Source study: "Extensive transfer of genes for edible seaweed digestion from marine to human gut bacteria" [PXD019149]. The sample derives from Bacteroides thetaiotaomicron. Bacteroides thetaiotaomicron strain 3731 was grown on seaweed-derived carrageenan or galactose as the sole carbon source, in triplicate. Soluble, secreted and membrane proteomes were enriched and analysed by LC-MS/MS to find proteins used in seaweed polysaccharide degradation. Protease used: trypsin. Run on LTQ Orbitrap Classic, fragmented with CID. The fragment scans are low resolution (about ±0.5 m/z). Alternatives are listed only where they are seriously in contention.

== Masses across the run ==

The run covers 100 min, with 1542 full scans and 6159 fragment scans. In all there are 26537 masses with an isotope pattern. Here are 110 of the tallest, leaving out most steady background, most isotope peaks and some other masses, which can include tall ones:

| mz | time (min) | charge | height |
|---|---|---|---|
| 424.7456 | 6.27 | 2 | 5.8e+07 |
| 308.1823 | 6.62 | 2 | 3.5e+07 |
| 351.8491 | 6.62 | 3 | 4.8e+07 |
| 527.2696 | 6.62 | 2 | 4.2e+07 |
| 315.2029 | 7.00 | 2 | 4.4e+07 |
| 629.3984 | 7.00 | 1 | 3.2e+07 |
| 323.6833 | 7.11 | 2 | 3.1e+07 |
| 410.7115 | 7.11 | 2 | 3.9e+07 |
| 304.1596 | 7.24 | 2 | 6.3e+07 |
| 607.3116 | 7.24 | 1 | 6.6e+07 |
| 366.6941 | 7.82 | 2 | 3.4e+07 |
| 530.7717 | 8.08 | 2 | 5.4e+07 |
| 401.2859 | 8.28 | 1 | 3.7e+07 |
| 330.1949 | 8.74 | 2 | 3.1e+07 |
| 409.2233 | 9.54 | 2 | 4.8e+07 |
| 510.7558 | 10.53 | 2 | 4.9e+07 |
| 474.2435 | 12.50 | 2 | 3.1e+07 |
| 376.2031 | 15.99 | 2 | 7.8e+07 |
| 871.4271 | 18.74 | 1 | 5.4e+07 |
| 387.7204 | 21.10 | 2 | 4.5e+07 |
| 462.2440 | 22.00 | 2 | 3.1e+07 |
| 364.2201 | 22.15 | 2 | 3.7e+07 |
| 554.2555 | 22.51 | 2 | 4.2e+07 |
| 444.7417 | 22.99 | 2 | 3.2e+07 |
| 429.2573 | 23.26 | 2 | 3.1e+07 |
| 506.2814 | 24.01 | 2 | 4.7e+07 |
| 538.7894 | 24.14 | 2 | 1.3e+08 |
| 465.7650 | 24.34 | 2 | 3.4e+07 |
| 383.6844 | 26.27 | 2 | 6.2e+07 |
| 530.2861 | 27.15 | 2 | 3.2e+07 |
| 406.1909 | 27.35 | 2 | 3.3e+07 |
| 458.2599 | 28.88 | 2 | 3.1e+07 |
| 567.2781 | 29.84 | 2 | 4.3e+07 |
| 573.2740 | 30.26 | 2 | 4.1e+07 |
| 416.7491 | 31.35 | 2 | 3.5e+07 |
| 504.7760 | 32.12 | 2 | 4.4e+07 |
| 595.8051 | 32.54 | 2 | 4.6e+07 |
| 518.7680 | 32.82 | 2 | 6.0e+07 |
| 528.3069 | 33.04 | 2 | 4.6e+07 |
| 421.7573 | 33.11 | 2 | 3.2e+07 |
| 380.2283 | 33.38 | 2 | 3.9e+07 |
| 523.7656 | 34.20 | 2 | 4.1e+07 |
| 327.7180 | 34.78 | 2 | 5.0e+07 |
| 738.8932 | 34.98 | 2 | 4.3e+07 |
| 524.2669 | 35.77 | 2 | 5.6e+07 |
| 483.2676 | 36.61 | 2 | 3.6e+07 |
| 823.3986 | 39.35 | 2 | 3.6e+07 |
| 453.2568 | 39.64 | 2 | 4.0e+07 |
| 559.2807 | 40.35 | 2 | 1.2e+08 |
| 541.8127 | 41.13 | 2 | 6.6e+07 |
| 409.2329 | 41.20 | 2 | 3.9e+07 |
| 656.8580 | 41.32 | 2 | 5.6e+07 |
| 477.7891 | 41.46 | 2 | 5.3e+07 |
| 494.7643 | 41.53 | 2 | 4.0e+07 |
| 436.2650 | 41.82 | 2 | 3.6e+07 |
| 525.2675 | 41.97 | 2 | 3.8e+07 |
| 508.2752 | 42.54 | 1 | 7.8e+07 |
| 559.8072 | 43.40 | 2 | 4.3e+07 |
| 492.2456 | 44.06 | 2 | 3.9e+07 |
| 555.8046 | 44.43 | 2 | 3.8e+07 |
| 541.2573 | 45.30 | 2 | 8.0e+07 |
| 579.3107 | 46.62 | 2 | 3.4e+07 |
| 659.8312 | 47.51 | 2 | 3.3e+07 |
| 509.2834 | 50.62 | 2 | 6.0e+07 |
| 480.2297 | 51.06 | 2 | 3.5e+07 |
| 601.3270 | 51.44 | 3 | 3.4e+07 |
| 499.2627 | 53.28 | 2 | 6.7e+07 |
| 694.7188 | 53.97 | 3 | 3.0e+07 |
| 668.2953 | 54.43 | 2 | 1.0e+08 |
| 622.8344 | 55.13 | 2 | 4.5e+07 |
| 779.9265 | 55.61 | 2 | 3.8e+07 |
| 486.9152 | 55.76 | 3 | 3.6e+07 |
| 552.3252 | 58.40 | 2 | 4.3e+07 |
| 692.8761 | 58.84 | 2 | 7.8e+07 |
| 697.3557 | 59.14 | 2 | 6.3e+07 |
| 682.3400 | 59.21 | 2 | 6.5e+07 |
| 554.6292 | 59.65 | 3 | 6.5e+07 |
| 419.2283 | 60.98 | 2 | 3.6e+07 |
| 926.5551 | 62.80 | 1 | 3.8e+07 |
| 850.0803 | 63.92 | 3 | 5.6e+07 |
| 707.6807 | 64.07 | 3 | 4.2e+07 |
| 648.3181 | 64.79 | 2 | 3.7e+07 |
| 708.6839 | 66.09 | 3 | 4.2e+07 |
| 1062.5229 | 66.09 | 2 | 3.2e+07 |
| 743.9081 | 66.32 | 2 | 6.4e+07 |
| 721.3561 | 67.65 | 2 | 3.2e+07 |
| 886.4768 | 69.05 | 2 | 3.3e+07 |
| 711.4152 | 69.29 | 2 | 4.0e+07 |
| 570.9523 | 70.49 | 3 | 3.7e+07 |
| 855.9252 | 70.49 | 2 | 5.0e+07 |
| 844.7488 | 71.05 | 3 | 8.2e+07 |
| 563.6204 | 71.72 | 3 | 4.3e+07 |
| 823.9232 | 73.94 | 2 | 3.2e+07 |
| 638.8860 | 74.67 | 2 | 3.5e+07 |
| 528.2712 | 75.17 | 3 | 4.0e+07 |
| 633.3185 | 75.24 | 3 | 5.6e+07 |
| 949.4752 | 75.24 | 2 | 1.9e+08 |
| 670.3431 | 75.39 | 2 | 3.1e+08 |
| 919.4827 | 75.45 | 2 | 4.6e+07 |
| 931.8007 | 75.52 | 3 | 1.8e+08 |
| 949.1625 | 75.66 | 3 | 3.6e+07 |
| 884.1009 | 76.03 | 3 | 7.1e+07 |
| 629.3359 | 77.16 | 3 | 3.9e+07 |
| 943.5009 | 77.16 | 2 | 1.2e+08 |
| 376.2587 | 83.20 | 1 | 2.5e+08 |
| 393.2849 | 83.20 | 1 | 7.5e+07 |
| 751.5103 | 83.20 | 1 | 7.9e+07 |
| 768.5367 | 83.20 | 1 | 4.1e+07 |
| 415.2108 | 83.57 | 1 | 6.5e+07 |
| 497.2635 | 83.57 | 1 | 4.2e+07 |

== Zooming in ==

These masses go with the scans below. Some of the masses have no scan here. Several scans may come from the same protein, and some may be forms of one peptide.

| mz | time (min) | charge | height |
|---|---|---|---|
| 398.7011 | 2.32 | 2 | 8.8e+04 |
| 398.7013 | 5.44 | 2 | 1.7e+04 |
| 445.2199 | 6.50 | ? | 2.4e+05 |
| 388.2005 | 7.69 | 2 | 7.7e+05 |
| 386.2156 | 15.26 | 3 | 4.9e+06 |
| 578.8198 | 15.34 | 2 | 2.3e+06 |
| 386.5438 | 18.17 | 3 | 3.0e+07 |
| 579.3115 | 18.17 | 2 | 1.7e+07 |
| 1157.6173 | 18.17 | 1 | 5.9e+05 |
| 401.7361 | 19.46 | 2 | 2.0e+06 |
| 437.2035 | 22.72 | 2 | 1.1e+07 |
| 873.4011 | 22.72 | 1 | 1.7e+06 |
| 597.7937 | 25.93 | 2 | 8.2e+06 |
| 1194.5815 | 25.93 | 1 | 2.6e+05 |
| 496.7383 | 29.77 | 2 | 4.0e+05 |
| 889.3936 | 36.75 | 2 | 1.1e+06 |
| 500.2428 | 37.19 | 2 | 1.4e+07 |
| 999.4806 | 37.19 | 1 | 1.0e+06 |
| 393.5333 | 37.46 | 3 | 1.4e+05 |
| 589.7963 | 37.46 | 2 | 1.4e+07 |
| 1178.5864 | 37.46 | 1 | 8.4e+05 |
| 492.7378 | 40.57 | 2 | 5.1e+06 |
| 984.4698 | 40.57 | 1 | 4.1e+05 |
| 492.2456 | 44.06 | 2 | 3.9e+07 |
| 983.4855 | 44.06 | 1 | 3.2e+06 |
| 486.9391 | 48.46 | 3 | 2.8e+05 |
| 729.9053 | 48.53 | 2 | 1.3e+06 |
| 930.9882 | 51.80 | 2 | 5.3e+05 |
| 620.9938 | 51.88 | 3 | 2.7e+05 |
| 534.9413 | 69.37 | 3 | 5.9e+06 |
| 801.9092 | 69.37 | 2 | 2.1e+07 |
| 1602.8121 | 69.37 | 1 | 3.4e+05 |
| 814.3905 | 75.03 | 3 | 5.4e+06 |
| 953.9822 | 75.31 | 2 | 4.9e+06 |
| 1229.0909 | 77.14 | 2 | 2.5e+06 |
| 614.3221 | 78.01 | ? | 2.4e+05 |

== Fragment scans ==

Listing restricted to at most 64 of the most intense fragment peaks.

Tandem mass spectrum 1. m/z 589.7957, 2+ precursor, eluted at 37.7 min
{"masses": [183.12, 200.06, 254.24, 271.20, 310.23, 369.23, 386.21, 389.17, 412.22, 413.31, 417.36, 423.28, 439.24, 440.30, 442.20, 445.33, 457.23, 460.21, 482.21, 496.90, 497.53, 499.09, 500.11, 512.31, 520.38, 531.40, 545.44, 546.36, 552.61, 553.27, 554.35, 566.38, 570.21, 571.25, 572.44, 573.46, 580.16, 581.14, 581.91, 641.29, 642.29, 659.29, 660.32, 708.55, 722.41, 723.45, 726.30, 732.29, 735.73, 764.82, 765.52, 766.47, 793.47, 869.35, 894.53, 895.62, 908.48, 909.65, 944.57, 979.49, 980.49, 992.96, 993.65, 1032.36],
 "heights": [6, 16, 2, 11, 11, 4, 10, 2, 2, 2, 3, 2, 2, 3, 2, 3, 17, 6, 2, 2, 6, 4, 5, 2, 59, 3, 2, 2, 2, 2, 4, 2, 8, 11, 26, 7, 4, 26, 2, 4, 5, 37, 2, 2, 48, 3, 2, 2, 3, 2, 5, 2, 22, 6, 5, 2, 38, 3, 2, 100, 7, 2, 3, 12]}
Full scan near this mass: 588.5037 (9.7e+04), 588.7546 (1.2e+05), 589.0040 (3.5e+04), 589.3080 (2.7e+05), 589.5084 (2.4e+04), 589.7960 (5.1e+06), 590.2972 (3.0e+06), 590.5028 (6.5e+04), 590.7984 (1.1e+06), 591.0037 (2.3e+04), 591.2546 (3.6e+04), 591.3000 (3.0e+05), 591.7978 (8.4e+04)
Assignments: 310.23 (y2+ +YK), 423.28 (y3+ +I), 520.38 (y4+ +P), 722.41 (y6+ +MA), 793.47 (y7+ +A), 908.48 (y8+ +D), 979.49 (y9+ +A), 554.35 (y10++ +Q), 200.06 (b2+ +AQ), 271.20 (b3+ +A), 386.21 (b4+ +D), 457.23 (b5+ +A), 659.29 (b7+ +MA), 869.35 (b9+ +PI), 1032.36 (b10+ +Y), 183.12 (b2-NH3+), 369.23 (b4-NH3+), 439.24 (b5-H2O+), 440.30 (b5-NH3+), 570.21 (b6-H2O+), 571.25 (b6-NH3+), 641.29 (b7-H2O+), 642.29 (b7-NH3+), 581.14 (precursor-H2O++), 660.32 (b7+ iso1), 723.45 (y6+ iso1), 909.65 (y8+ iso1), 980.49 (y9+ iso1)
Ranking:
  AQADAMAPIYK	0.99

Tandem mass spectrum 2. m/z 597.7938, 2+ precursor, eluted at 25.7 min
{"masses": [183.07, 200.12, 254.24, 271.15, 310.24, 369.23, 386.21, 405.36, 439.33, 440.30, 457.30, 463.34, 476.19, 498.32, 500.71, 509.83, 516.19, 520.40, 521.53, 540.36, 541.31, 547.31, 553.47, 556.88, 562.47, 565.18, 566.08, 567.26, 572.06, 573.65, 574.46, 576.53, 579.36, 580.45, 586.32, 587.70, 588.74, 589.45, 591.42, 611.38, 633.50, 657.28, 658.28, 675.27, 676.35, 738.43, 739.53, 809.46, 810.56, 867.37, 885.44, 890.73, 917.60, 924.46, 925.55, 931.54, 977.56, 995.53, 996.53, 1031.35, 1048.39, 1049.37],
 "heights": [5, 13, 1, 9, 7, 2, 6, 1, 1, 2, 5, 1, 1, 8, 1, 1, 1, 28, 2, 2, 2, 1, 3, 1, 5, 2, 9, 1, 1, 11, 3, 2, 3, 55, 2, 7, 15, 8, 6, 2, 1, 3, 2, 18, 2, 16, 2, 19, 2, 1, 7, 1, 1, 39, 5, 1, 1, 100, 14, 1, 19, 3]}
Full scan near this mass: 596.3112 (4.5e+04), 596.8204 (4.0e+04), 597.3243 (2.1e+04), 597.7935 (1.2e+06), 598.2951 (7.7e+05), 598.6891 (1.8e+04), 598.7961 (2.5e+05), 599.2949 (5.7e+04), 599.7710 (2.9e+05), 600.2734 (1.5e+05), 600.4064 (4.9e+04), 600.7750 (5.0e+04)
Relative to scan 1, the neutral mass is about 16.00 Da heavier. The peaks in common include scan 1's b2+, b3+, b4+, b5+, y2+ and y4+. Shifted by that mass: scan 1's b7+ to 675.27, b9+ to 885.44, b10+ to 1048.39, y6+ to 738.43, y7+ to 809.46.
Assignments: 310.24 (y2+ +YK), 520.40 (y4+ +PI), 591.42 (y5+ +A), 738.43 (y6+ +M(+15.99)), 809.46 (y7+ +A), 924.46 (y8+ +D), 995.53 (y9+ +A), 498.32 (y9++), 562.47 (y10++ +Q), 200.12 (b2+ +AQ), 271.15 (b3+ +A), 386.21 (b4+ +D), 457.30 (b5+ +A), 675.27 (b7+ +M(+15.99)A), 885.44 (b9+ +PI), 1048.39 (b10+ +Y), 553.47 (y10-H2O++), 183.07 (b2-NH3+), 369.23 (b4-NH3+), 657.28 (b7-H2O+), 588.74 (precursor-H2O++), 521.53 (y4+ iso1), 676.35 (b7+ iso1), 739.53 (y6+ iso1), 810.56 (y7+ iso1), 925.55 (y8+ iso1), 996.53 (y9+ iso1), 1049.37 (b10+ iso1)
Ranking:
  AQADAM(+15.99)APIYK	0.99

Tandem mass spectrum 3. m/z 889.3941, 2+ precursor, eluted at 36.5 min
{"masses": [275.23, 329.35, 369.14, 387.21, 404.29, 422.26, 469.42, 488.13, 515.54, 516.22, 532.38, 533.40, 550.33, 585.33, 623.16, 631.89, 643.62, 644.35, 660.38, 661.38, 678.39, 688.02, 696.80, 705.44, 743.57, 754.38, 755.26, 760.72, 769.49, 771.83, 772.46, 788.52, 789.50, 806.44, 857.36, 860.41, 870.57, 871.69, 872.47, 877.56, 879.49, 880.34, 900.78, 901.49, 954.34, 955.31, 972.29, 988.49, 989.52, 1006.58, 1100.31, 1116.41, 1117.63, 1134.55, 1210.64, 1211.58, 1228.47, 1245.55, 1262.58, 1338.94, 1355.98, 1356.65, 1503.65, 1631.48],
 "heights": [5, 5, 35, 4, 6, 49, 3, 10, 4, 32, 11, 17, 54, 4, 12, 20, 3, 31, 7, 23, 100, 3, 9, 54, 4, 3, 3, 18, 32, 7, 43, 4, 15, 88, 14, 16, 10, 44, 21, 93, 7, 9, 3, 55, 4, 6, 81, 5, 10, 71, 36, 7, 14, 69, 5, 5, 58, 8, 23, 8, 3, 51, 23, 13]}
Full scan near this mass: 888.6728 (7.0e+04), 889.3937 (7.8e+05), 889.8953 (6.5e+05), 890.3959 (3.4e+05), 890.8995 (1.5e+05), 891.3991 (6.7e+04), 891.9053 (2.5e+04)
Assignments: 275.23 (y2+ +QK), 422.26 (y3+ +M(+15.99)), 550.33 (y4+ +Q), 678.39 (y5+ +Q), 806.44 (y6+ +Q), 877.56 (y7+ +A), 1006.58 (y8+ +E), 1134.55 (y9+ +Q), 1262.58 (y10+ +Q), 631.89 (y10++), 705.44 (y11++ +F), 769.49 (y12++ +Q), 369.14 (b3+ +(-17.03)-QEQ), 516.22 (b4+ +F), 644.35 (b5+ +Q), 772.46 (b6+ +Q), 901.49 (b7+ +E), 972.29 (b8+ +A), 1100.31 (b9+ +Q), 1228.47 (b10+ +Q), 1356.65 (b11+ +Q), 1503.65 (b12+ +M(+15.99)), 1631.48 (b13+ +Q), 404.29 (y3-H2O+), 532.38 (y4-H2O+), 533.40 (y4-NH3+), 660.38 (y5-H2O+), 661.38 (y5-NH3+), 788.52 (y6-H2O+), 789.50 (y6-NH3+), 860.41 (y7-NH3+), 988.49 (y8-H2O+), 989.52 (y8-NH3+), 1116.41 (y9-H2O+), 1117.63 (y9-NH3+), 1245.55 (y10-NH3+), 754.38 (b6-H2O+), 755.26 (b6-NH3+), 954.34 (b8-H2O+), 955.31 (b8-NH3+), 1210.64 (b10-H2O+), 1211.58 (b10-NH3+), 488.13 (a4+), 880.34 (precursor-H2O++)
Ranking:
  (-17.03)-QEQFQQEAQQQM(+15.99)QK	0.99

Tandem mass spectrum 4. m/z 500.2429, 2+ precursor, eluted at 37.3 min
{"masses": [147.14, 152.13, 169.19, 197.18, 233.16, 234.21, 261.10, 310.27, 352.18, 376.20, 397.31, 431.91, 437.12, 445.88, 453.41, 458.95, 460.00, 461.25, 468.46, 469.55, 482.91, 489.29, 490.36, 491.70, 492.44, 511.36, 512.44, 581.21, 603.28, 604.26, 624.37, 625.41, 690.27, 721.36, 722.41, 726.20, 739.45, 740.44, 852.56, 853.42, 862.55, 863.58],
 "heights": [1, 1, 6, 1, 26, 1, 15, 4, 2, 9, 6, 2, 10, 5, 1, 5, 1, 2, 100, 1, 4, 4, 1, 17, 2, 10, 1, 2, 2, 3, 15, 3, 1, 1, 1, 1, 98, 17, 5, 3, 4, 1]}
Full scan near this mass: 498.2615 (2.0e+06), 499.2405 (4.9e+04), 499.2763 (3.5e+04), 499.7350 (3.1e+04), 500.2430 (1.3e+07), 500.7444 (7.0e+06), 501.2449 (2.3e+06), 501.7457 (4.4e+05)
Assignments: 147.14 (y1+ +K), 310.27 (y2+ +Y), 397.31 (y3+ +S), 511.36 (y4+ +N), 624.37 (y5+ +I), 739.45 (y6+ +D), 852.56 (y7+ +I), 261.10 (b2+ +M(+15.99)I), 376.20 (b3+ +D), 489.29 (b4+ +I), 603.28 (b5+ +N), 853.42 (b7+ +SY), 233.16 (a2+), 490.36 (b4+ iso1), 512.44 (y4+ iso1), 625.41 (y5+ iso1), 740.44 (y6+ iso1)
Ranking:
  M(+15.99)IDINSYK	0.99

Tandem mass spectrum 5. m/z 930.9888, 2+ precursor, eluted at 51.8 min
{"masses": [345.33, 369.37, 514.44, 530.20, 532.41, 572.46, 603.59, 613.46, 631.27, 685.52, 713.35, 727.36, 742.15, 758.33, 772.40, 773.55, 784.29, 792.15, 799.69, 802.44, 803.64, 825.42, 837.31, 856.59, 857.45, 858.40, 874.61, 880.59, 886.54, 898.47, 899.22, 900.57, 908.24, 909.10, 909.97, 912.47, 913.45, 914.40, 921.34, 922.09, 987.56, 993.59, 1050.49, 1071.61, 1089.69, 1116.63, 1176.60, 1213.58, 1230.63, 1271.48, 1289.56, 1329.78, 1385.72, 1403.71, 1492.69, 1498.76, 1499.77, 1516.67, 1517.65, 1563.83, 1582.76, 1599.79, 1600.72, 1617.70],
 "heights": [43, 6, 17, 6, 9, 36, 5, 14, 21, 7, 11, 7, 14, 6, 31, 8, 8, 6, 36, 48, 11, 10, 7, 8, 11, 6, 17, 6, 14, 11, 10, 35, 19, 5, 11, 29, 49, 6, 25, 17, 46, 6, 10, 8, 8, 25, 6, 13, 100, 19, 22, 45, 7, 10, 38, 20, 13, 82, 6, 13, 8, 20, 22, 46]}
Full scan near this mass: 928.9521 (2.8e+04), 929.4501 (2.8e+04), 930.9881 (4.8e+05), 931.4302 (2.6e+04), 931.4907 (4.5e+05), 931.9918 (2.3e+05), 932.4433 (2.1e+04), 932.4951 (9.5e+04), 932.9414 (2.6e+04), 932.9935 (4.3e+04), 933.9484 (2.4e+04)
Assignments: 345.33 (y3+ +TPK), 572.46 (y5+ +NL), 685.52 (y6+ +I), 772.40 (y7+ +S), 900.57 (y8+ +Q), 987.56 (y9+ +S), 1116.63 (y10+ +E), 1230.63 (y11+ +N), 1329.78 (y12+ +V), 1492.69 (y13+ +Y), 1563.83 (y14+ +A), 880.59 (y16++ +PV), 369.37 (b4+), 532.41 (b5+ +Y), 631.27 (b6+ +V), 874.61 (b8+ +NE), 1089.69 (b10+ +SQ), 1176.60 (b11+ +S), 1289.56 (b12+ +I), 1403.71 (b13+ +N), 1516.67 (b14+ +L), 1617.70 (b15+ +T), 1213.58 (y11-NH3+), 514.44 (b5-H2O+), 613.46 (b6-H2O+), 727.36 (b7-H2O+), 856.59 (b8-H2O+), 857.45 (b8-NH3+), 1071.61 (b10-H2O+), 1271.48 (b12-H2O+), 1385.72 (b13-H2O+), 1498.76 (b14-H2O+), 1599.79 (b15-H2O+), 1600.72 (b15-NH3+), 773.55 (y7+ iso1), 858.40 (b8-NH3+ iso1), 1517.65 (b14+ iso1)
Ranking:
  TPVAYVNESQSINLTPK	0.99

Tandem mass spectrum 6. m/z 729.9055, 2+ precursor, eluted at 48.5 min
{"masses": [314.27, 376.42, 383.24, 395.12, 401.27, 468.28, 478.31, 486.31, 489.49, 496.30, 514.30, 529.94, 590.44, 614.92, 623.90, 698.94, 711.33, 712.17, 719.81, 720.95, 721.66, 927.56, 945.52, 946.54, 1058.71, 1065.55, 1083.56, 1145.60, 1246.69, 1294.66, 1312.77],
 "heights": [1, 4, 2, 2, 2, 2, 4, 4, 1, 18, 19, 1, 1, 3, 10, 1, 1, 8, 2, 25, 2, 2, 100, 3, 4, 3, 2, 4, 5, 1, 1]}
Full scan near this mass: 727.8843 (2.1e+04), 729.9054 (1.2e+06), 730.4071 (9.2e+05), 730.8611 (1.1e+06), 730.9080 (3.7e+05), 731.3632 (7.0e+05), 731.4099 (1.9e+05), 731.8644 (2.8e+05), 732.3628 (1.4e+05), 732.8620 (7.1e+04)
Assignments: 376.42 (y3+ +TQK), 590.44 (y5+ +TI), 945.52 (y8+ +PEE), 1058.71 (y9+ +L), 1145.60 (y10+ +S), 1246.69 (y11+ +T), 623.90 (y11++), 314.27 (b3+ +VLT), 401.27 (b4+ +S), 514.30 (b5+ +L), 1083.56 (b10+), 1312.77 (b12+ +TQ), 927.56 (y8-H2O+), 614.92 (y11-H2O++), 383.24 (b4-H2O+), 496.30 (b5-H2O+), 1065.55 (b10-H2O+), 486.31 (a5+), 720.95 (precursor-H2O++), 946.54 (y8+ iso1)
Ranking:
  VLTSLPEETITQK	0.99

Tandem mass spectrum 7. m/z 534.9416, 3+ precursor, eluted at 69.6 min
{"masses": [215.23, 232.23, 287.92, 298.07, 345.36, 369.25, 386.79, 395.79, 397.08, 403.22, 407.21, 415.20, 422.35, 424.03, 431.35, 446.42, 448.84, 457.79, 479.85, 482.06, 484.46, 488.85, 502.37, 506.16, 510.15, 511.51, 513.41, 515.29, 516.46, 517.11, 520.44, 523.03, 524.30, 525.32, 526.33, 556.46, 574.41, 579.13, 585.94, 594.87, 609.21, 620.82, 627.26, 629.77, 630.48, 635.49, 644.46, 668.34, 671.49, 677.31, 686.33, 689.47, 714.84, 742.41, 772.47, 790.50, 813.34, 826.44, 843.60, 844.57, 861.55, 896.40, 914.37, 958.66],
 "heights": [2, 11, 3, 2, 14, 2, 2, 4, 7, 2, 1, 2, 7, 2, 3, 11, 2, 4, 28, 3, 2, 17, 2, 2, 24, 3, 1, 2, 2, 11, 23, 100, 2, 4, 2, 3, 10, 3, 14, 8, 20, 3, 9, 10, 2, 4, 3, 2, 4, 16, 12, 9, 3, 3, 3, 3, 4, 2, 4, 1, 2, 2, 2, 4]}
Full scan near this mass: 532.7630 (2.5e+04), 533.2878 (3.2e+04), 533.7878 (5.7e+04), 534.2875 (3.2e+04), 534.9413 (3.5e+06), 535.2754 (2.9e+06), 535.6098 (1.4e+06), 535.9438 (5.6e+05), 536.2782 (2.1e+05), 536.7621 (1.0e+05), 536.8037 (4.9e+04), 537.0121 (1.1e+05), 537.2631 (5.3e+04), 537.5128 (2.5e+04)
Assignments: 232.23 (y2+ +GR), 345.36 (y3+ +L), 446.42 (y4+ +T), 574.41 (y5+ +Q), 689.47 (y6+ +D), 790.50 (y7+ +T), 395.79 (y7++), 861.55 (y8+ +A), 431.35 (y8++), 488.85 (y9++ +D), 594.87 (y11++ +IV), 644.46 (y12++ +V), 742.41 (b6+), 457.79 (b8++ +AT), 515.29 (b9++ +D), 629.77 (b11++ +QT), 686.33 (b12++ +L), 556.46 (y5-H2O+), 671.49 (y6-H2O+), 772.47 (y7-H2O+), 479.85 (y9-H2O++), 585.94 (y11-H2O++), 448.84 (b8-H2O++)
Ranking:
  EWVIVDATDQTLGR	0.99

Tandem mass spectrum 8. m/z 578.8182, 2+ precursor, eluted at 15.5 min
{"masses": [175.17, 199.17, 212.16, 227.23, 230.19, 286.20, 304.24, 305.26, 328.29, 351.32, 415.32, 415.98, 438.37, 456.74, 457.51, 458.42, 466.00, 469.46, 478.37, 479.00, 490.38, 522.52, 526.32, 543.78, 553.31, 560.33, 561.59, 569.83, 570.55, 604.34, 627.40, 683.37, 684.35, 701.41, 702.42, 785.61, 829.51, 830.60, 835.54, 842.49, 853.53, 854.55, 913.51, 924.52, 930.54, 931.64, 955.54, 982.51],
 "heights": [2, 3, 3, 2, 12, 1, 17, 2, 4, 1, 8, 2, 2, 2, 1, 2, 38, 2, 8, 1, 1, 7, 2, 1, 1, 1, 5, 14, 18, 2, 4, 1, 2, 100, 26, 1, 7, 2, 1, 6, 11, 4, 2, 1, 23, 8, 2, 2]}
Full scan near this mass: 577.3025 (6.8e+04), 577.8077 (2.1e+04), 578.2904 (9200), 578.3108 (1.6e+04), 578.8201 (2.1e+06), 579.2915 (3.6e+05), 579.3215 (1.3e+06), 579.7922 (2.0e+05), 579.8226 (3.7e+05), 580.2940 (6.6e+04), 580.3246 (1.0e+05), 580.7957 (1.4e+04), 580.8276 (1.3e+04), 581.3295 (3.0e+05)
Assignments: 175.17 (y1+ +R), 304.24 (y2+ +E), 701.41 (y6+), 829.51 (y7+ +K), 930.54 (y8+ +T), 466.00 (y8++), 522.52 (y9++ +I), 328.29 (b3+ +LIT), 853.53 (b8+), 982.51 (b9+ +E), 456.74 (y8-H2O++), 438.37 (b4-H2O+), 199.17 (a2+), 569.83 (precursor-H2O++), 702.42 (y6+ iso1), 830.60 (y7+ iso1), 854.55 (b8+ iso1), 931.64 (y8+ iso1)
Ranking:
  LITKPNGEER	0.99

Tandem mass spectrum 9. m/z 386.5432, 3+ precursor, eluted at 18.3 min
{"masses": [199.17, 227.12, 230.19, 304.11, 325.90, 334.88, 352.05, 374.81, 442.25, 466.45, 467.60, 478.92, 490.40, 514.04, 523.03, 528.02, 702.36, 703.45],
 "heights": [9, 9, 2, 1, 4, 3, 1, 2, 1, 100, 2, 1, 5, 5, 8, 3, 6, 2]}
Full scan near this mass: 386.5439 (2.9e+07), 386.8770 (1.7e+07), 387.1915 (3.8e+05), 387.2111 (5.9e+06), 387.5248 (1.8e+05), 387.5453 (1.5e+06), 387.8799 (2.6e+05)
Assignments: 490.40 (y4+), 702.36 (y6+ +PN(+0.98)), 466.45 (y8++ +TK), 523.03 (y9++ +I), 227.12 (b2+ +LI), 334.88 (b6++), 325.90 (b6-H2O++), 199.17 (a2+), 703.45 (y6+ iso1)
Ranking:
  LITKPN(+0.98)GEER	0.95

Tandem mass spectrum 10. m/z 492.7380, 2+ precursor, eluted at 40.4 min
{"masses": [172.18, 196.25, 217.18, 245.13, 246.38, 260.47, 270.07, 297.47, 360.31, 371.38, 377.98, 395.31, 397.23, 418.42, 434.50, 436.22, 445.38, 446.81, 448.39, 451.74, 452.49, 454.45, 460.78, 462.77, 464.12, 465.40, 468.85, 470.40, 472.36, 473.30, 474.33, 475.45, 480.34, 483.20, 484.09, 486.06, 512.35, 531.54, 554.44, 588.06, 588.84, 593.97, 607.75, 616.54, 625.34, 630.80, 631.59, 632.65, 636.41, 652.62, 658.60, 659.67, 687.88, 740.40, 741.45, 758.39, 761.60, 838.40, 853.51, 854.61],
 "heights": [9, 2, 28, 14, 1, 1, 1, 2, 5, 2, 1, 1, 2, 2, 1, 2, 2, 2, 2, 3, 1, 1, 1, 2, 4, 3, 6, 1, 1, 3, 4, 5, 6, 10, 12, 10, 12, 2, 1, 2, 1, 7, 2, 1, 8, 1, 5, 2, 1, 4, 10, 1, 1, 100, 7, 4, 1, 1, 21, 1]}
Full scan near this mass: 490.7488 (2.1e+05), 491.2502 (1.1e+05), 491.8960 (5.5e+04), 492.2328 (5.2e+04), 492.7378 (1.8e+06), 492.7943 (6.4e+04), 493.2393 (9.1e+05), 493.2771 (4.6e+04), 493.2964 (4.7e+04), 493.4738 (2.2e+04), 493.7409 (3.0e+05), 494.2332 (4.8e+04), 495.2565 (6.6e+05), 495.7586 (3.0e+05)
Assignments: 512.35 (y4+), 625.34 (y5+ +I), 740.40 (y6+ +D), 853.51 (y7+ +I), 245.13 (b2+ +MI), 360.31 (b3+ +D), 473.30 (b4+ +I), 217.18 (a2+), 484.09 (precursor-H2O++), 741.45 (y6+ iso1), 854.61 (y7+ iso1)
Ranking:
  MIDIN(+0.98)SYK	0.99

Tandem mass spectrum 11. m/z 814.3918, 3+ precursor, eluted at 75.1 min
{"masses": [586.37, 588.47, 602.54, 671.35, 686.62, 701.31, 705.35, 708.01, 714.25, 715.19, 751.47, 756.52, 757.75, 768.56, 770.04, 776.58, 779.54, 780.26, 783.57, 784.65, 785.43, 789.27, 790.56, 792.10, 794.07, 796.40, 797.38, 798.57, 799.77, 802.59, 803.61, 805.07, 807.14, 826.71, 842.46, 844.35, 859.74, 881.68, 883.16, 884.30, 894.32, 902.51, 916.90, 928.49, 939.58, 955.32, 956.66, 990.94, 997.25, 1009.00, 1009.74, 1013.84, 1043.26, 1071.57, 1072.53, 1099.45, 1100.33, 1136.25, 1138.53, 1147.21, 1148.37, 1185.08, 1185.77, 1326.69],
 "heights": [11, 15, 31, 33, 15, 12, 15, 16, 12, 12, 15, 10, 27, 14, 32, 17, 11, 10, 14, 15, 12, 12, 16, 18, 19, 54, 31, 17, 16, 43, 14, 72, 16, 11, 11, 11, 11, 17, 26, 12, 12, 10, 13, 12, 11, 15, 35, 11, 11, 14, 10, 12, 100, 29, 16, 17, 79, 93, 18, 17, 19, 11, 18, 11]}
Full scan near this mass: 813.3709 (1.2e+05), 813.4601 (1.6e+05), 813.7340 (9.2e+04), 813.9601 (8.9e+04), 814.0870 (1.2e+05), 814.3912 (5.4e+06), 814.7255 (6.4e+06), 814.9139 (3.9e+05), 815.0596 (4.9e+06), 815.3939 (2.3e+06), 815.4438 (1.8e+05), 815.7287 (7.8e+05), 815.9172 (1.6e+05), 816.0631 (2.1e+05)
Assignments: 705.35 (y12++), 770.04 (y13++ +E), 826.71 (y14++ +L), 883.16 (y15++ +L), 956.66 (y16++ +F), 1071.57 (y18++ +DD), 1136.25 (y19++ +E), 790.56 (b7+), 789.27 (b14++), 1148.37 (b20++)
Ranking:
  GLEDDFLLEDADDEKTVEFIK	0.99

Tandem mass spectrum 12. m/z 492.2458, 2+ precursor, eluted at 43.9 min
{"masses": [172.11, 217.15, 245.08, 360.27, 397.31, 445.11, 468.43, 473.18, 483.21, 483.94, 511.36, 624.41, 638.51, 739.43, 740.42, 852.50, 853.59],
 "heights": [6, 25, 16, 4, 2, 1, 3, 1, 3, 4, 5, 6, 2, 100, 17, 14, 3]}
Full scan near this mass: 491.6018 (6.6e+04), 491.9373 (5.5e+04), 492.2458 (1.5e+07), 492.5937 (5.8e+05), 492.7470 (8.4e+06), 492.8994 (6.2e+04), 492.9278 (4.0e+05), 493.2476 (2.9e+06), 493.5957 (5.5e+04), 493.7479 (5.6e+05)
Relative to scan 4, the neutral mass is about 15.99 Da lighter. Shared peaks include that scan's y3+, y4+, y5+, y6+ and y7+. Shifted by that mass: that scan's b2+ to 245.08, b3+ to 360.27.
Assignments: 397.31 (y3+ +SYK), 511.36 (y4+ +N), 624.41 (y5+ +I), 739.43 (y6+ +D), 852.50 (y7+ +I), 245.08 (b2+ +MI), 360.27 (b3+ +D), 217.15 (a2+), 483.21 (precursor-H2O++), 740.42 (y6+ iso1), 853.59 (y7+ iso1)
Ranking:
  MIDINSYK	0.99

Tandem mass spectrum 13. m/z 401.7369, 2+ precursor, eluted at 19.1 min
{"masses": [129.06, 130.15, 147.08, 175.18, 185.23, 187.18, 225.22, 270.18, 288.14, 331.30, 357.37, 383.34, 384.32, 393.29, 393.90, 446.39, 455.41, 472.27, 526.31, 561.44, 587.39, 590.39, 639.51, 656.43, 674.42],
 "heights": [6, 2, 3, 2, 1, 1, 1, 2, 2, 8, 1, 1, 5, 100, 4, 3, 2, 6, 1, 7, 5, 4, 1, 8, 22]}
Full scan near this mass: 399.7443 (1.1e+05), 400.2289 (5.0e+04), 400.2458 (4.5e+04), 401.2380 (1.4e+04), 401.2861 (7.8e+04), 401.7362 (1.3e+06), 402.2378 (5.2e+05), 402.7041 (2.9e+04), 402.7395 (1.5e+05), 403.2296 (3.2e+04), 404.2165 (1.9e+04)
Assignments: 147.08 (y1+ +K), 331.30 (y3+ +AI), 446.39 (y4+ +D), 561.44 (y5+ +D), 674.42 (y6+ +L), 472.27 (b4+), 129.06 (y1-H2O+), 225.22 (b2-NH3+)
Ranking:
  KLDDAIK	0.99

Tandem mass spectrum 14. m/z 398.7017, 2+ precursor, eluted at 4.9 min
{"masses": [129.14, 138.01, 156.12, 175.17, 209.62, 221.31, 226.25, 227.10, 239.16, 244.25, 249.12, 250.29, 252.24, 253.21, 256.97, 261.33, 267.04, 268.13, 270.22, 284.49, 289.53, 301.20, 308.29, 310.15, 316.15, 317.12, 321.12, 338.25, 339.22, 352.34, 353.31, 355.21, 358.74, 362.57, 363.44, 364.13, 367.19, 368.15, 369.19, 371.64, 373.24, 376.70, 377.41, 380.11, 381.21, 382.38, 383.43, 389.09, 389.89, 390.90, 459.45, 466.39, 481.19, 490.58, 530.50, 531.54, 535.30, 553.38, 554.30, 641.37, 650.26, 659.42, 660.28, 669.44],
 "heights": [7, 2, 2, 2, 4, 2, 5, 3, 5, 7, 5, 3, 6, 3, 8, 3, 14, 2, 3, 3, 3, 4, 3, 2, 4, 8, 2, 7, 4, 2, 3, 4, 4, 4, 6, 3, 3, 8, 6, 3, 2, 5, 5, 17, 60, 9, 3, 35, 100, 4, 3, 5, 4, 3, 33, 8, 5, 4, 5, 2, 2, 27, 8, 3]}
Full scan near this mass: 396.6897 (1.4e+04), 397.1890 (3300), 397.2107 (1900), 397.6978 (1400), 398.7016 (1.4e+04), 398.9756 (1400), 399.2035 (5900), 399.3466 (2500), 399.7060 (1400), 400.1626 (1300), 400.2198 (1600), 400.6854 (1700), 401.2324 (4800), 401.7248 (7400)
Assignments: 244.25 (y2+ +PK), 530.50 (y5+ +AQS), 659.42 (y6+ +E), 267.04 (b2+ +HE), 338.25 (b3+ +A), 553.38 (b5+ +QS), 129.14 (y1-H2O+), 226.25 (y2-H2O+), 641.37 (y6-H2O+), 249.12 (b2-H2O+), 535.30 (b5-H2O+), 239.16 (a2+), 389.89 (precursor-H2O++), 531.54 (y5+ iso1), 660.28 (y6+ iso1)
Ranking:
  HEAQSPK	0.99

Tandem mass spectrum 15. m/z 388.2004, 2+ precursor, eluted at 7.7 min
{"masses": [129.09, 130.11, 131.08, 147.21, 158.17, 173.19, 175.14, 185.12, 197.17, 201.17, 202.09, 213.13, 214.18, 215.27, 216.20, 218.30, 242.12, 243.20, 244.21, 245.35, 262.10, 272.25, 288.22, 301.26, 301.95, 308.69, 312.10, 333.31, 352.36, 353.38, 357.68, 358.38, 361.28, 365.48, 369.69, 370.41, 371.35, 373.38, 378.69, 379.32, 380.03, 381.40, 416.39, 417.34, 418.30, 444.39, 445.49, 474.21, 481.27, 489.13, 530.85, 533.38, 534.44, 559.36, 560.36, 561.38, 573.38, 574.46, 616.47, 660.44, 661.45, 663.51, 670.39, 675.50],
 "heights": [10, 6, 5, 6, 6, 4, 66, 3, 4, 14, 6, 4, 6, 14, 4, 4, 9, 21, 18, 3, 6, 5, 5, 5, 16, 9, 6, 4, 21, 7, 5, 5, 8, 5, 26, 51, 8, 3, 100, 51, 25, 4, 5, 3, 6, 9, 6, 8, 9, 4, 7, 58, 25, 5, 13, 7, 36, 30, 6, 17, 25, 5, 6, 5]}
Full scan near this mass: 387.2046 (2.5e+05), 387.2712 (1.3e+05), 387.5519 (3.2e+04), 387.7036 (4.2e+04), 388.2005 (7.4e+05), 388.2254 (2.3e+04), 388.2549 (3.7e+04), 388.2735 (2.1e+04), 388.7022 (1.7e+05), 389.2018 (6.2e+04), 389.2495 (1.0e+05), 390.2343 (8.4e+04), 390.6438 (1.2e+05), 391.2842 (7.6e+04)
Assignments: none made
Ranking: unidentified

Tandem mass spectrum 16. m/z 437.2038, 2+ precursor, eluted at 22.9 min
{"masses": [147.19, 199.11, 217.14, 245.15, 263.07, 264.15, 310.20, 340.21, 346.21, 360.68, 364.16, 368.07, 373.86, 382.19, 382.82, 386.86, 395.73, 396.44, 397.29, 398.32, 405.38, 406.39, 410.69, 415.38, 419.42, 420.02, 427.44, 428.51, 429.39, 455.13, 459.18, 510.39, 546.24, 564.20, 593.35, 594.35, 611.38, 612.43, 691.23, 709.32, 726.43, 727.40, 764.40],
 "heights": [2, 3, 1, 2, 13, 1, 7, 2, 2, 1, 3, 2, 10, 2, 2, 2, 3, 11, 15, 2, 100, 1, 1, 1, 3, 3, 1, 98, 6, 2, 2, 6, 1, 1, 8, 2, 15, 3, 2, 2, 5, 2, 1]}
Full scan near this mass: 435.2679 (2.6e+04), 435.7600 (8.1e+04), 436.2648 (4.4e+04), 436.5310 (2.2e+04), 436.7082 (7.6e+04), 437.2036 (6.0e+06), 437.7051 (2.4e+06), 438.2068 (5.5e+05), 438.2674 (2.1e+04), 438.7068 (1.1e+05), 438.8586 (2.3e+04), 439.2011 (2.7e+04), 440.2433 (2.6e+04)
Assignments: 147.19 (y1+ +K), 310.20 (y2+ +Y), 397.29 (y3+ +S), 510.39 (y4+ +L), 611.38 (y5+ +T), 726.43 (y6+ +D), 263.07 (b2+ +M(+15.99)D), 364.16 (b3+ +T), 593.35 (y5-H2O+), 459.18 (b4-H2O+), 428.51 (precursor-H2O++), 398.32 (y3+ iso1), 612.43 (y5+ iso1)
Ranking:
  M(+15.99)DTLSYK	0.99

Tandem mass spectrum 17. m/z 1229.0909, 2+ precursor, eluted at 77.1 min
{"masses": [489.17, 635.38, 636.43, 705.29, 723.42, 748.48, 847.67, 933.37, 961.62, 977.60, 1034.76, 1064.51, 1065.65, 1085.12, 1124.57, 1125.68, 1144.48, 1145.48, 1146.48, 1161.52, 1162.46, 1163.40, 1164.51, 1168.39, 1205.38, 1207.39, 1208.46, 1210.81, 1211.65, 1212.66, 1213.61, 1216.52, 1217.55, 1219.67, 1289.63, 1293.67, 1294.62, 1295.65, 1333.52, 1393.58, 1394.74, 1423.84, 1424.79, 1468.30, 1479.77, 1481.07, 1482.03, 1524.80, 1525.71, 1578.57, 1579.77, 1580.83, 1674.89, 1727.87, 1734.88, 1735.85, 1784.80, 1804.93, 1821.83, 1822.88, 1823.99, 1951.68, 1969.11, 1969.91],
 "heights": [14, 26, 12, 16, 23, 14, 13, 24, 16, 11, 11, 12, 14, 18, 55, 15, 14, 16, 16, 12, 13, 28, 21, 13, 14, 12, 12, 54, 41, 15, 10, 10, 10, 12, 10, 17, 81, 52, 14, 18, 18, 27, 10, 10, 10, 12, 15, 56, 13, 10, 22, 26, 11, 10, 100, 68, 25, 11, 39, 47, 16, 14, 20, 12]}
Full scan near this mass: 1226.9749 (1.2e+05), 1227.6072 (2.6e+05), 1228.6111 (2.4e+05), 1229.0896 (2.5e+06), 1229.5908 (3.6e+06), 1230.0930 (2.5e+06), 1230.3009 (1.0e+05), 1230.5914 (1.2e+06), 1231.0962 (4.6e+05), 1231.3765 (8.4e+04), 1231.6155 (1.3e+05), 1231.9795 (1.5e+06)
Assignments: 635.38 (y5+), 748.48 (y6+ +I), 847.67 (y7+ +V), 961.62 (y8+ +N), 1124.57 (y9+ +Y), 1294.62 (y11+ +GI), 1423.84 (y12+ +E), 1524.80 (y13+ +T), 1734.88 (y15+ +PI), 1821.83 (y16+ +S), 1969.11 (y17+ +F), 489.17 (b4+), 723.42 (b6+ +FS), 933.37 (b8+ +PI), 1163.40 (b10+ +TE), 1333.52 (b12+ +GI), 1219.67 (y10-H2O+), 705.29 (b6-H2O+), 1145.48 (b10-H2O+), 1804.93 (b16-H2O+ or y16-NH3+), 1125.68 (y9+ iso1), 1164.51 (b10+ iso1), 1295.65 (y11+ iso1), 1424.79 (y12+ iso1), 1525.71 (y13+ iso1), 1735.85 (y15+ iso1)
Ranking:
  PEFDFSPITEGIYNVIETEEK	0.99

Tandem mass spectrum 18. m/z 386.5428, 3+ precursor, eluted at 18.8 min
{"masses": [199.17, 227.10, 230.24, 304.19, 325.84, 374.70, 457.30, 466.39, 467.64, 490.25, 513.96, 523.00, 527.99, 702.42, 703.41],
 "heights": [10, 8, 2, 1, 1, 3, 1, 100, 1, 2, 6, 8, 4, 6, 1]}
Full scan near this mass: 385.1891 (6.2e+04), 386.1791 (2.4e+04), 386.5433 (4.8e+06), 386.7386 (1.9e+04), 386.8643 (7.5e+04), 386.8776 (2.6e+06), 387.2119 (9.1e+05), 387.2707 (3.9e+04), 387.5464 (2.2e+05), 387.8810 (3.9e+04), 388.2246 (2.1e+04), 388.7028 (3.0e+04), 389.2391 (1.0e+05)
Same precursor as scan 9. The peaks in common include scan 9's b2+, y4+, y6+, y8++ and y9++.
Assignments: 304.19 (y2+ +ER), 490.25 (y4+ +GE), 702.42 (y6+ +PN(+0.98)), 466.39 (y8++ +TK), 523.00 (y9++ +I), 227.10 (b2+ +LI), 513.96 (y9-H2O++), 199.17 (a2+), 703.41 (y6+ iso1)
Ranking:
  LITKPN(+0.98)GEER	0.90

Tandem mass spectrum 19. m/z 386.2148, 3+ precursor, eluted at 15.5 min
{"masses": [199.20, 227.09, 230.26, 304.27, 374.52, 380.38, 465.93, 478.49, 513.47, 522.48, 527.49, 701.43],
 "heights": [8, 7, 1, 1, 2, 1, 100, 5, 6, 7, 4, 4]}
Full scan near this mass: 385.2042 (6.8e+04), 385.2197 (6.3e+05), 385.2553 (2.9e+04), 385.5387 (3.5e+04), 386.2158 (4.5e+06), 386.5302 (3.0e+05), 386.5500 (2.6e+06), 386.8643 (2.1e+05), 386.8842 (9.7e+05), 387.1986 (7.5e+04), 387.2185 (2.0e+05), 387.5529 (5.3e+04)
The same neutral mass as scan 8, at another charge and at about the same time. Shared peaks include scan 8's y2+, y6+, y8++ and y9++.
Assignments: 304.27 (y2+ +ER), 701.43 (y6+), 465.93 (y8++ +TK), 522.48 (y9++ +I), 227.09 (b2+ +LI), 513.47 (y9-H2O++), 199.20 (a2+)
Ranking:
  LITKPNGEER	0.90

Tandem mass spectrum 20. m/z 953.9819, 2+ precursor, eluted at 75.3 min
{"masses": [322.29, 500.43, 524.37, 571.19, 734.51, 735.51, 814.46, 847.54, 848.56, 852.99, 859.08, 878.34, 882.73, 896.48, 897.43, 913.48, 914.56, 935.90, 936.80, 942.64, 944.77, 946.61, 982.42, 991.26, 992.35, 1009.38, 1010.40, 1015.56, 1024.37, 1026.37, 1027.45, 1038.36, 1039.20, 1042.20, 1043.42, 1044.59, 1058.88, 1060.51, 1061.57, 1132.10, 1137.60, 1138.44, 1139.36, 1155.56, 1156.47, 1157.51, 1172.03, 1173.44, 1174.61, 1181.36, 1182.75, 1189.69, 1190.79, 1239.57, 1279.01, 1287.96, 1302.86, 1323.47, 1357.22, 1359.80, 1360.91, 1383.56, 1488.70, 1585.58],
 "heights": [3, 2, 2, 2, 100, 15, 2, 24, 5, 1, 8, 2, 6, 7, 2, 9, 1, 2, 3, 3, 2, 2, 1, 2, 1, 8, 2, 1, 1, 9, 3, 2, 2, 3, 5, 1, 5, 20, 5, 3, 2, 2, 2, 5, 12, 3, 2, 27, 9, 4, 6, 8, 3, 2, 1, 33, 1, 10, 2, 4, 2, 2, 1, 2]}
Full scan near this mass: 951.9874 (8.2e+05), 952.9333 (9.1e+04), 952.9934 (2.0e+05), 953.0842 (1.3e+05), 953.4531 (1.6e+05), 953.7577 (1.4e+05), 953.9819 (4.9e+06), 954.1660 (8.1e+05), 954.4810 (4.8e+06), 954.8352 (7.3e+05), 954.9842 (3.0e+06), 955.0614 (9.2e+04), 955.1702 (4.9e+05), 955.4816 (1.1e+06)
Assignments: 322.29 (y2+ +FR), 524.37 (y4+ +DS), 1155.56 (y9+), 896.48 (y14++), 734.51 (b6-H2O+), 1139.36 (b9-H2O+), 735.51 (b6-H2O+ iso1)
Ranking:
  DFFVKDYIELIDSFR	0.90

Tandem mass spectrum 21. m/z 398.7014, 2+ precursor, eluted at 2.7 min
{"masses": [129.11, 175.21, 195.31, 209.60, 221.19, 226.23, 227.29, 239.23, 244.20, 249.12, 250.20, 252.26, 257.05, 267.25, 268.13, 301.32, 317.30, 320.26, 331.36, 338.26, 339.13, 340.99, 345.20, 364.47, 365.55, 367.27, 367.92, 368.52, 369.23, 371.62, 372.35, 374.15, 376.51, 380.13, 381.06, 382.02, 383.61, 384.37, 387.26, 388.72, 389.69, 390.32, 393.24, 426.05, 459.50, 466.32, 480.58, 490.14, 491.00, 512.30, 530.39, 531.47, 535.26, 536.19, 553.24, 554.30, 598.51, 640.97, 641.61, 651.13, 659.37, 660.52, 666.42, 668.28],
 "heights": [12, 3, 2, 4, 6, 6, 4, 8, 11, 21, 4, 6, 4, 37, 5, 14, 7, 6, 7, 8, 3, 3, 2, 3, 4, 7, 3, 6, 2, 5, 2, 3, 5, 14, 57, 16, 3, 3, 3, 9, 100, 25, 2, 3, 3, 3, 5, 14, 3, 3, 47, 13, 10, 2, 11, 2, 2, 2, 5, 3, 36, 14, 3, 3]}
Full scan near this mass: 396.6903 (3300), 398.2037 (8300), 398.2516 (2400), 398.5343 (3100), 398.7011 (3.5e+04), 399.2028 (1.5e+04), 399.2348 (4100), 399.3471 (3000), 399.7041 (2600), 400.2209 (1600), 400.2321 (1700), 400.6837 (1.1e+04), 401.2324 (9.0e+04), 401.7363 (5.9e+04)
Same precursor as scan 14, but 2 min earlier. Shared peaks include scan 14's b2+, b3+, b5+, y2+, y5+ and y6+.
Assignments: 244.20 (y2+ +PK), 331.36 (y3+ +S), 530.39 (y5+ +AQ), 659.37 (y6+ +E), 267.25 (b2+ +HE), 338.26 (b3+ +A), 466.32 (b4+ +Q), 553.24 (b5+ +S), 129.11 (y1-H2O+), 226.23 (y2-H2O+), 249.12 (b2-H2O+), 320.26 (b3-H2O+), 535.26 (b5-H2O+), 239.23 (a2+), 389.69 (precursor-H2O++), 531.47 (y5+ iso1), 554.30 (b5+ iso1), 660.52 (y6+ iso1)
Ranking:
  HEAQSPK	0.99

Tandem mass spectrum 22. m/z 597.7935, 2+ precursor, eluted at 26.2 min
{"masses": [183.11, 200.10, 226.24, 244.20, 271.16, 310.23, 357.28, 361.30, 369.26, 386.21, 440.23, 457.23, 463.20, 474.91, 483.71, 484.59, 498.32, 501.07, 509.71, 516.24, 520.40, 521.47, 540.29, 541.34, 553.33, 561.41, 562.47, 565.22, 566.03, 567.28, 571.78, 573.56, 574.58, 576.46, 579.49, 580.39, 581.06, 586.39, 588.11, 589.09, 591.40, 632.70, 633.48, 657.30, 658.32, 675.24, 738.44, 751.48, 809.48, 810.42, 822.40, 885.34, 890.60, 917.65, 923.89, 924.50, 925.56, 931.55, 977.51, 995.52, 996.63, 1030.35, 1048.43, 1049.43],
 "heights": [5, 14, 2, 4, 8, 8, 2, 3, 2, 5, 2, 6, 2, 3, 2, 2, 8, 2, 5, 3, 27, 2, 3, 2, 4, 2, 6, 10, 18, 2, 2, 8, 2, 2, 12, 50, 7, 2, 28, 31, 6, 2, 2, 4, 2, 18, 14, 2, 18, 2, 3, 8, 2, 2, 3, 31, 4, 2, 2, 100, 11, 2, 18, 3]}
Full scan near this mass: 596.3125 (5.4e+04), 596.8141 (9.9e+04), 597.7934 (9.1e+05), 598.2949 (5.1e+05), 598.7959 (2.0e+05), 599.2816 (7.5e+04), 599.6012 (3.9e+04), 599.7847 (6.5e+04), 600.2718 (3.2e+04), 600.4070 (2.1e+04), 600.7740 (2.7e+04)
The same precursor as scan 2. Recurring here: that scan's y4+, y5+, y6+, y7+, y8+, y9+, y9++ and y10++.
Assignments: 310.23 (y2+ +YK), 520.40 (y4+ +PI), 591.40 (y5+ +A), 738.44 (y6+ +M(+15.99)), 809.48 (y7+ +A), 924.50 (y8+ +D), 995.52 (y9+ +A), 498.32 (y9++), 562.47 (y10++ +Q), 200.10 (b2+ +AQ), 271.16 (b3+ +A), 386.21 (b4+ +D), 457.23 (b5+ +A), 675.24 (b7+ +M(+15.99)A), 885.34 (b9+ +PI), 1048.43 (b10+ +Y), 977.51 (y9-H2O+), 183.11 (b2-NH3+), 369.26 (b4-NH3+), 440.23 (b5-NH3+), 586.39 (b6-H2O+), 657.30 (b7-H2O+), 589.09 (precursor-H2O++), 521.47 (y4+ iso1), 810.42 (y7+ iso1), 925.56 (y8+ iso1), 996.63 (y9+ iso1), 1049.43 (b10+ iso1)
Ranking:
  AQADAM(+15.99)APIYK	0.99

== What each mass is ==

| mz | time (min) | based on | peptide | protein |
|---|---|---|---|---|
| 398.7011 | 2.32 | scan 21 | HEAQSPK | rplM |
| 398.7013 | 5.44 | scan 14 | HEAQSPK | rplM |
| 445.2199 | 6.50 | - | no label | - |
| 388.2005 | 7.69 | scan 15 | no label | - |
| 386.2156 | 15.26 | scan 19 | LITKPNGEER | rplM |
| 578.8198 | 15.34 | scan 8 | LITKPNGEER | rplM |
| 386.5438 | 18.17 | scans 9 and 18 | LITKPN(+0.98)GEER | rplM |
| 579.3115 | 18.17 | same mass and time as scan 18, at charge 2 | LITKPN(+0.98)GEER | rplM |
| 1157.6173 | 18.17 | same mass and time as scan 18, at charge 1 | LITKPN(+0.98)GEER | rplM |
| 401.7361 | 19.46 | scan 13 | KLDDAIK | Membrane protein (A0A0P0F000) |
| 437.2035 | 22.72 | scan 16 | M(+15.99)DTLSYK | rplM |
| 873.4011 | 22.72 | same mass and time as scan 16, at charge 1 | M(+15.99)DTLSYK | rplM |
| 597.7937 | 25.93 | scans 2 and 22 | AQADAM(+15.99)APIYK | Membrane protein (A0A0P0F000) |
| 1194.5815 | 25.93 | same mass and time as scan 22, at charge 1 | AQADAM(+15.99)APIYK | Membrane protein (A0A0P0F000) |
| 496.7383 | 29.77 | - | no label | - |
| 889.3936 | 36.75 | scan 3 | (-17.03)-QEQFQQEAQQQM(+15.99)QK | Membrane protein (A0A0P0F000) |
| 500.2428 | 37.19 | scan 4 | M(+15.99)IDINSYK | rplM |
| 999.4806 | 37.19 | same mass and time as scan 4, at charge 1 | M(+15.99)IDINSYK | rplM |
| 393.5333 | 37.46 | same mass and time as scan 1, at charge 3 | AQADAMAPIYK | Membrane protein (A0A0P0F000) |
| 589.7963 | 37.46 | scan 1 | AQADAMAPIYK | Membrane protein (A0A0P0F000) |
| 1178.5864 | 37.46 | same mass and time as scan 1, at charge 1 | AQADAMAPIYK | Membrane protein (A0A0P0F000) |
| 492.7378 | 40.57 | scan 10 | MIDIN(+0.98)SYK | rplM |
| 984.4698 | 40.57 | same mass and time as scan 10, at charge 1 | MIDIN(+0.98)SYK | rplM |
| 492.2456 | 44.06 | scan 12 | MIDINSYK | rplM |
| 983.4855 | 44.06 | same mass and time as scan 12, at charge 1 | MIDINSYK | rplM |
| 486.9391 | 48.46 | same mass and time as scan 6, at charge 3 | VLTSLPEETITQK | DinB family protein (A0A6I0TDG8) |
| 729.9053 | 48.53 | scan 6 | VLTSLPEETITQK | DinB family protein (A0A6I0TDG8) |
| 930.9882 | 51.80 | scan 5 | TPVAYVNESQSINLTPK | Membrane protein (A0A0P0F000) |
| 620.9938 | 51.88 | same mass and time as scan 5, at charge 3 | TPVAYVNESQSINLTPK | Membrane protein (A0A0P0F000) |
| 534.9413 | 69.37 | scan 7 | EWVIVDATDQTLGR | rplM |
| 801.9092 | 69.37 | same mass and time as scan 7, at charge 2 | EWVIVDATDQTLGR | rplM |
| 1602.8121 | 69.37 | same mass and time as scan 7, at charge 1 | EWVIVDATDQTLGR | rplM |
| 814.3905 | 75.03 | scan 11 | GLEDDFLLEDADDEKTVEFIK | Uncharacterized protein (A0AA46UB15) |
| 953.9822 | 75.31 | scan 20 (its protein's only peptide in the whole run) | DFFVKDYIELIDSFR | Sialic acid-specific 9-O-acetylesterase (A0A174QS92) (rests on one peptide) |
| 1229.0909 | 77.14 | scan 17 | PEFDFSPITEGIYNVIETEEK | DinB family protein (A0A6I0TDG8) |
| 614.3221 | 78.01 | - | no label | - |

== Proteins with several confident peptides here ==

- Scans 1, 2, 3, 5, 13 and 22: 4 peptides of Membrane protein (BatF92_02180, A0A0P0F000). These scans cover residues 99-130 and 147-163 of its 171 residues.
- Scans 4, 7, 8, 9, 10, 12, 14, 16, 18, 19 and 21: 5 peptides of Large ribosomal subunit protein uL13 (rplM, A0A0P0F9S0). These scans cover residues 1-7, 19-32, 97-106 and 139-153 of its 153 residues.
- Scans 6 and 17: 2 peptides of DinB family protein (GAN91_20905, A0A6I0TDG8). These scans cover residues 2-35 of its 156 residues.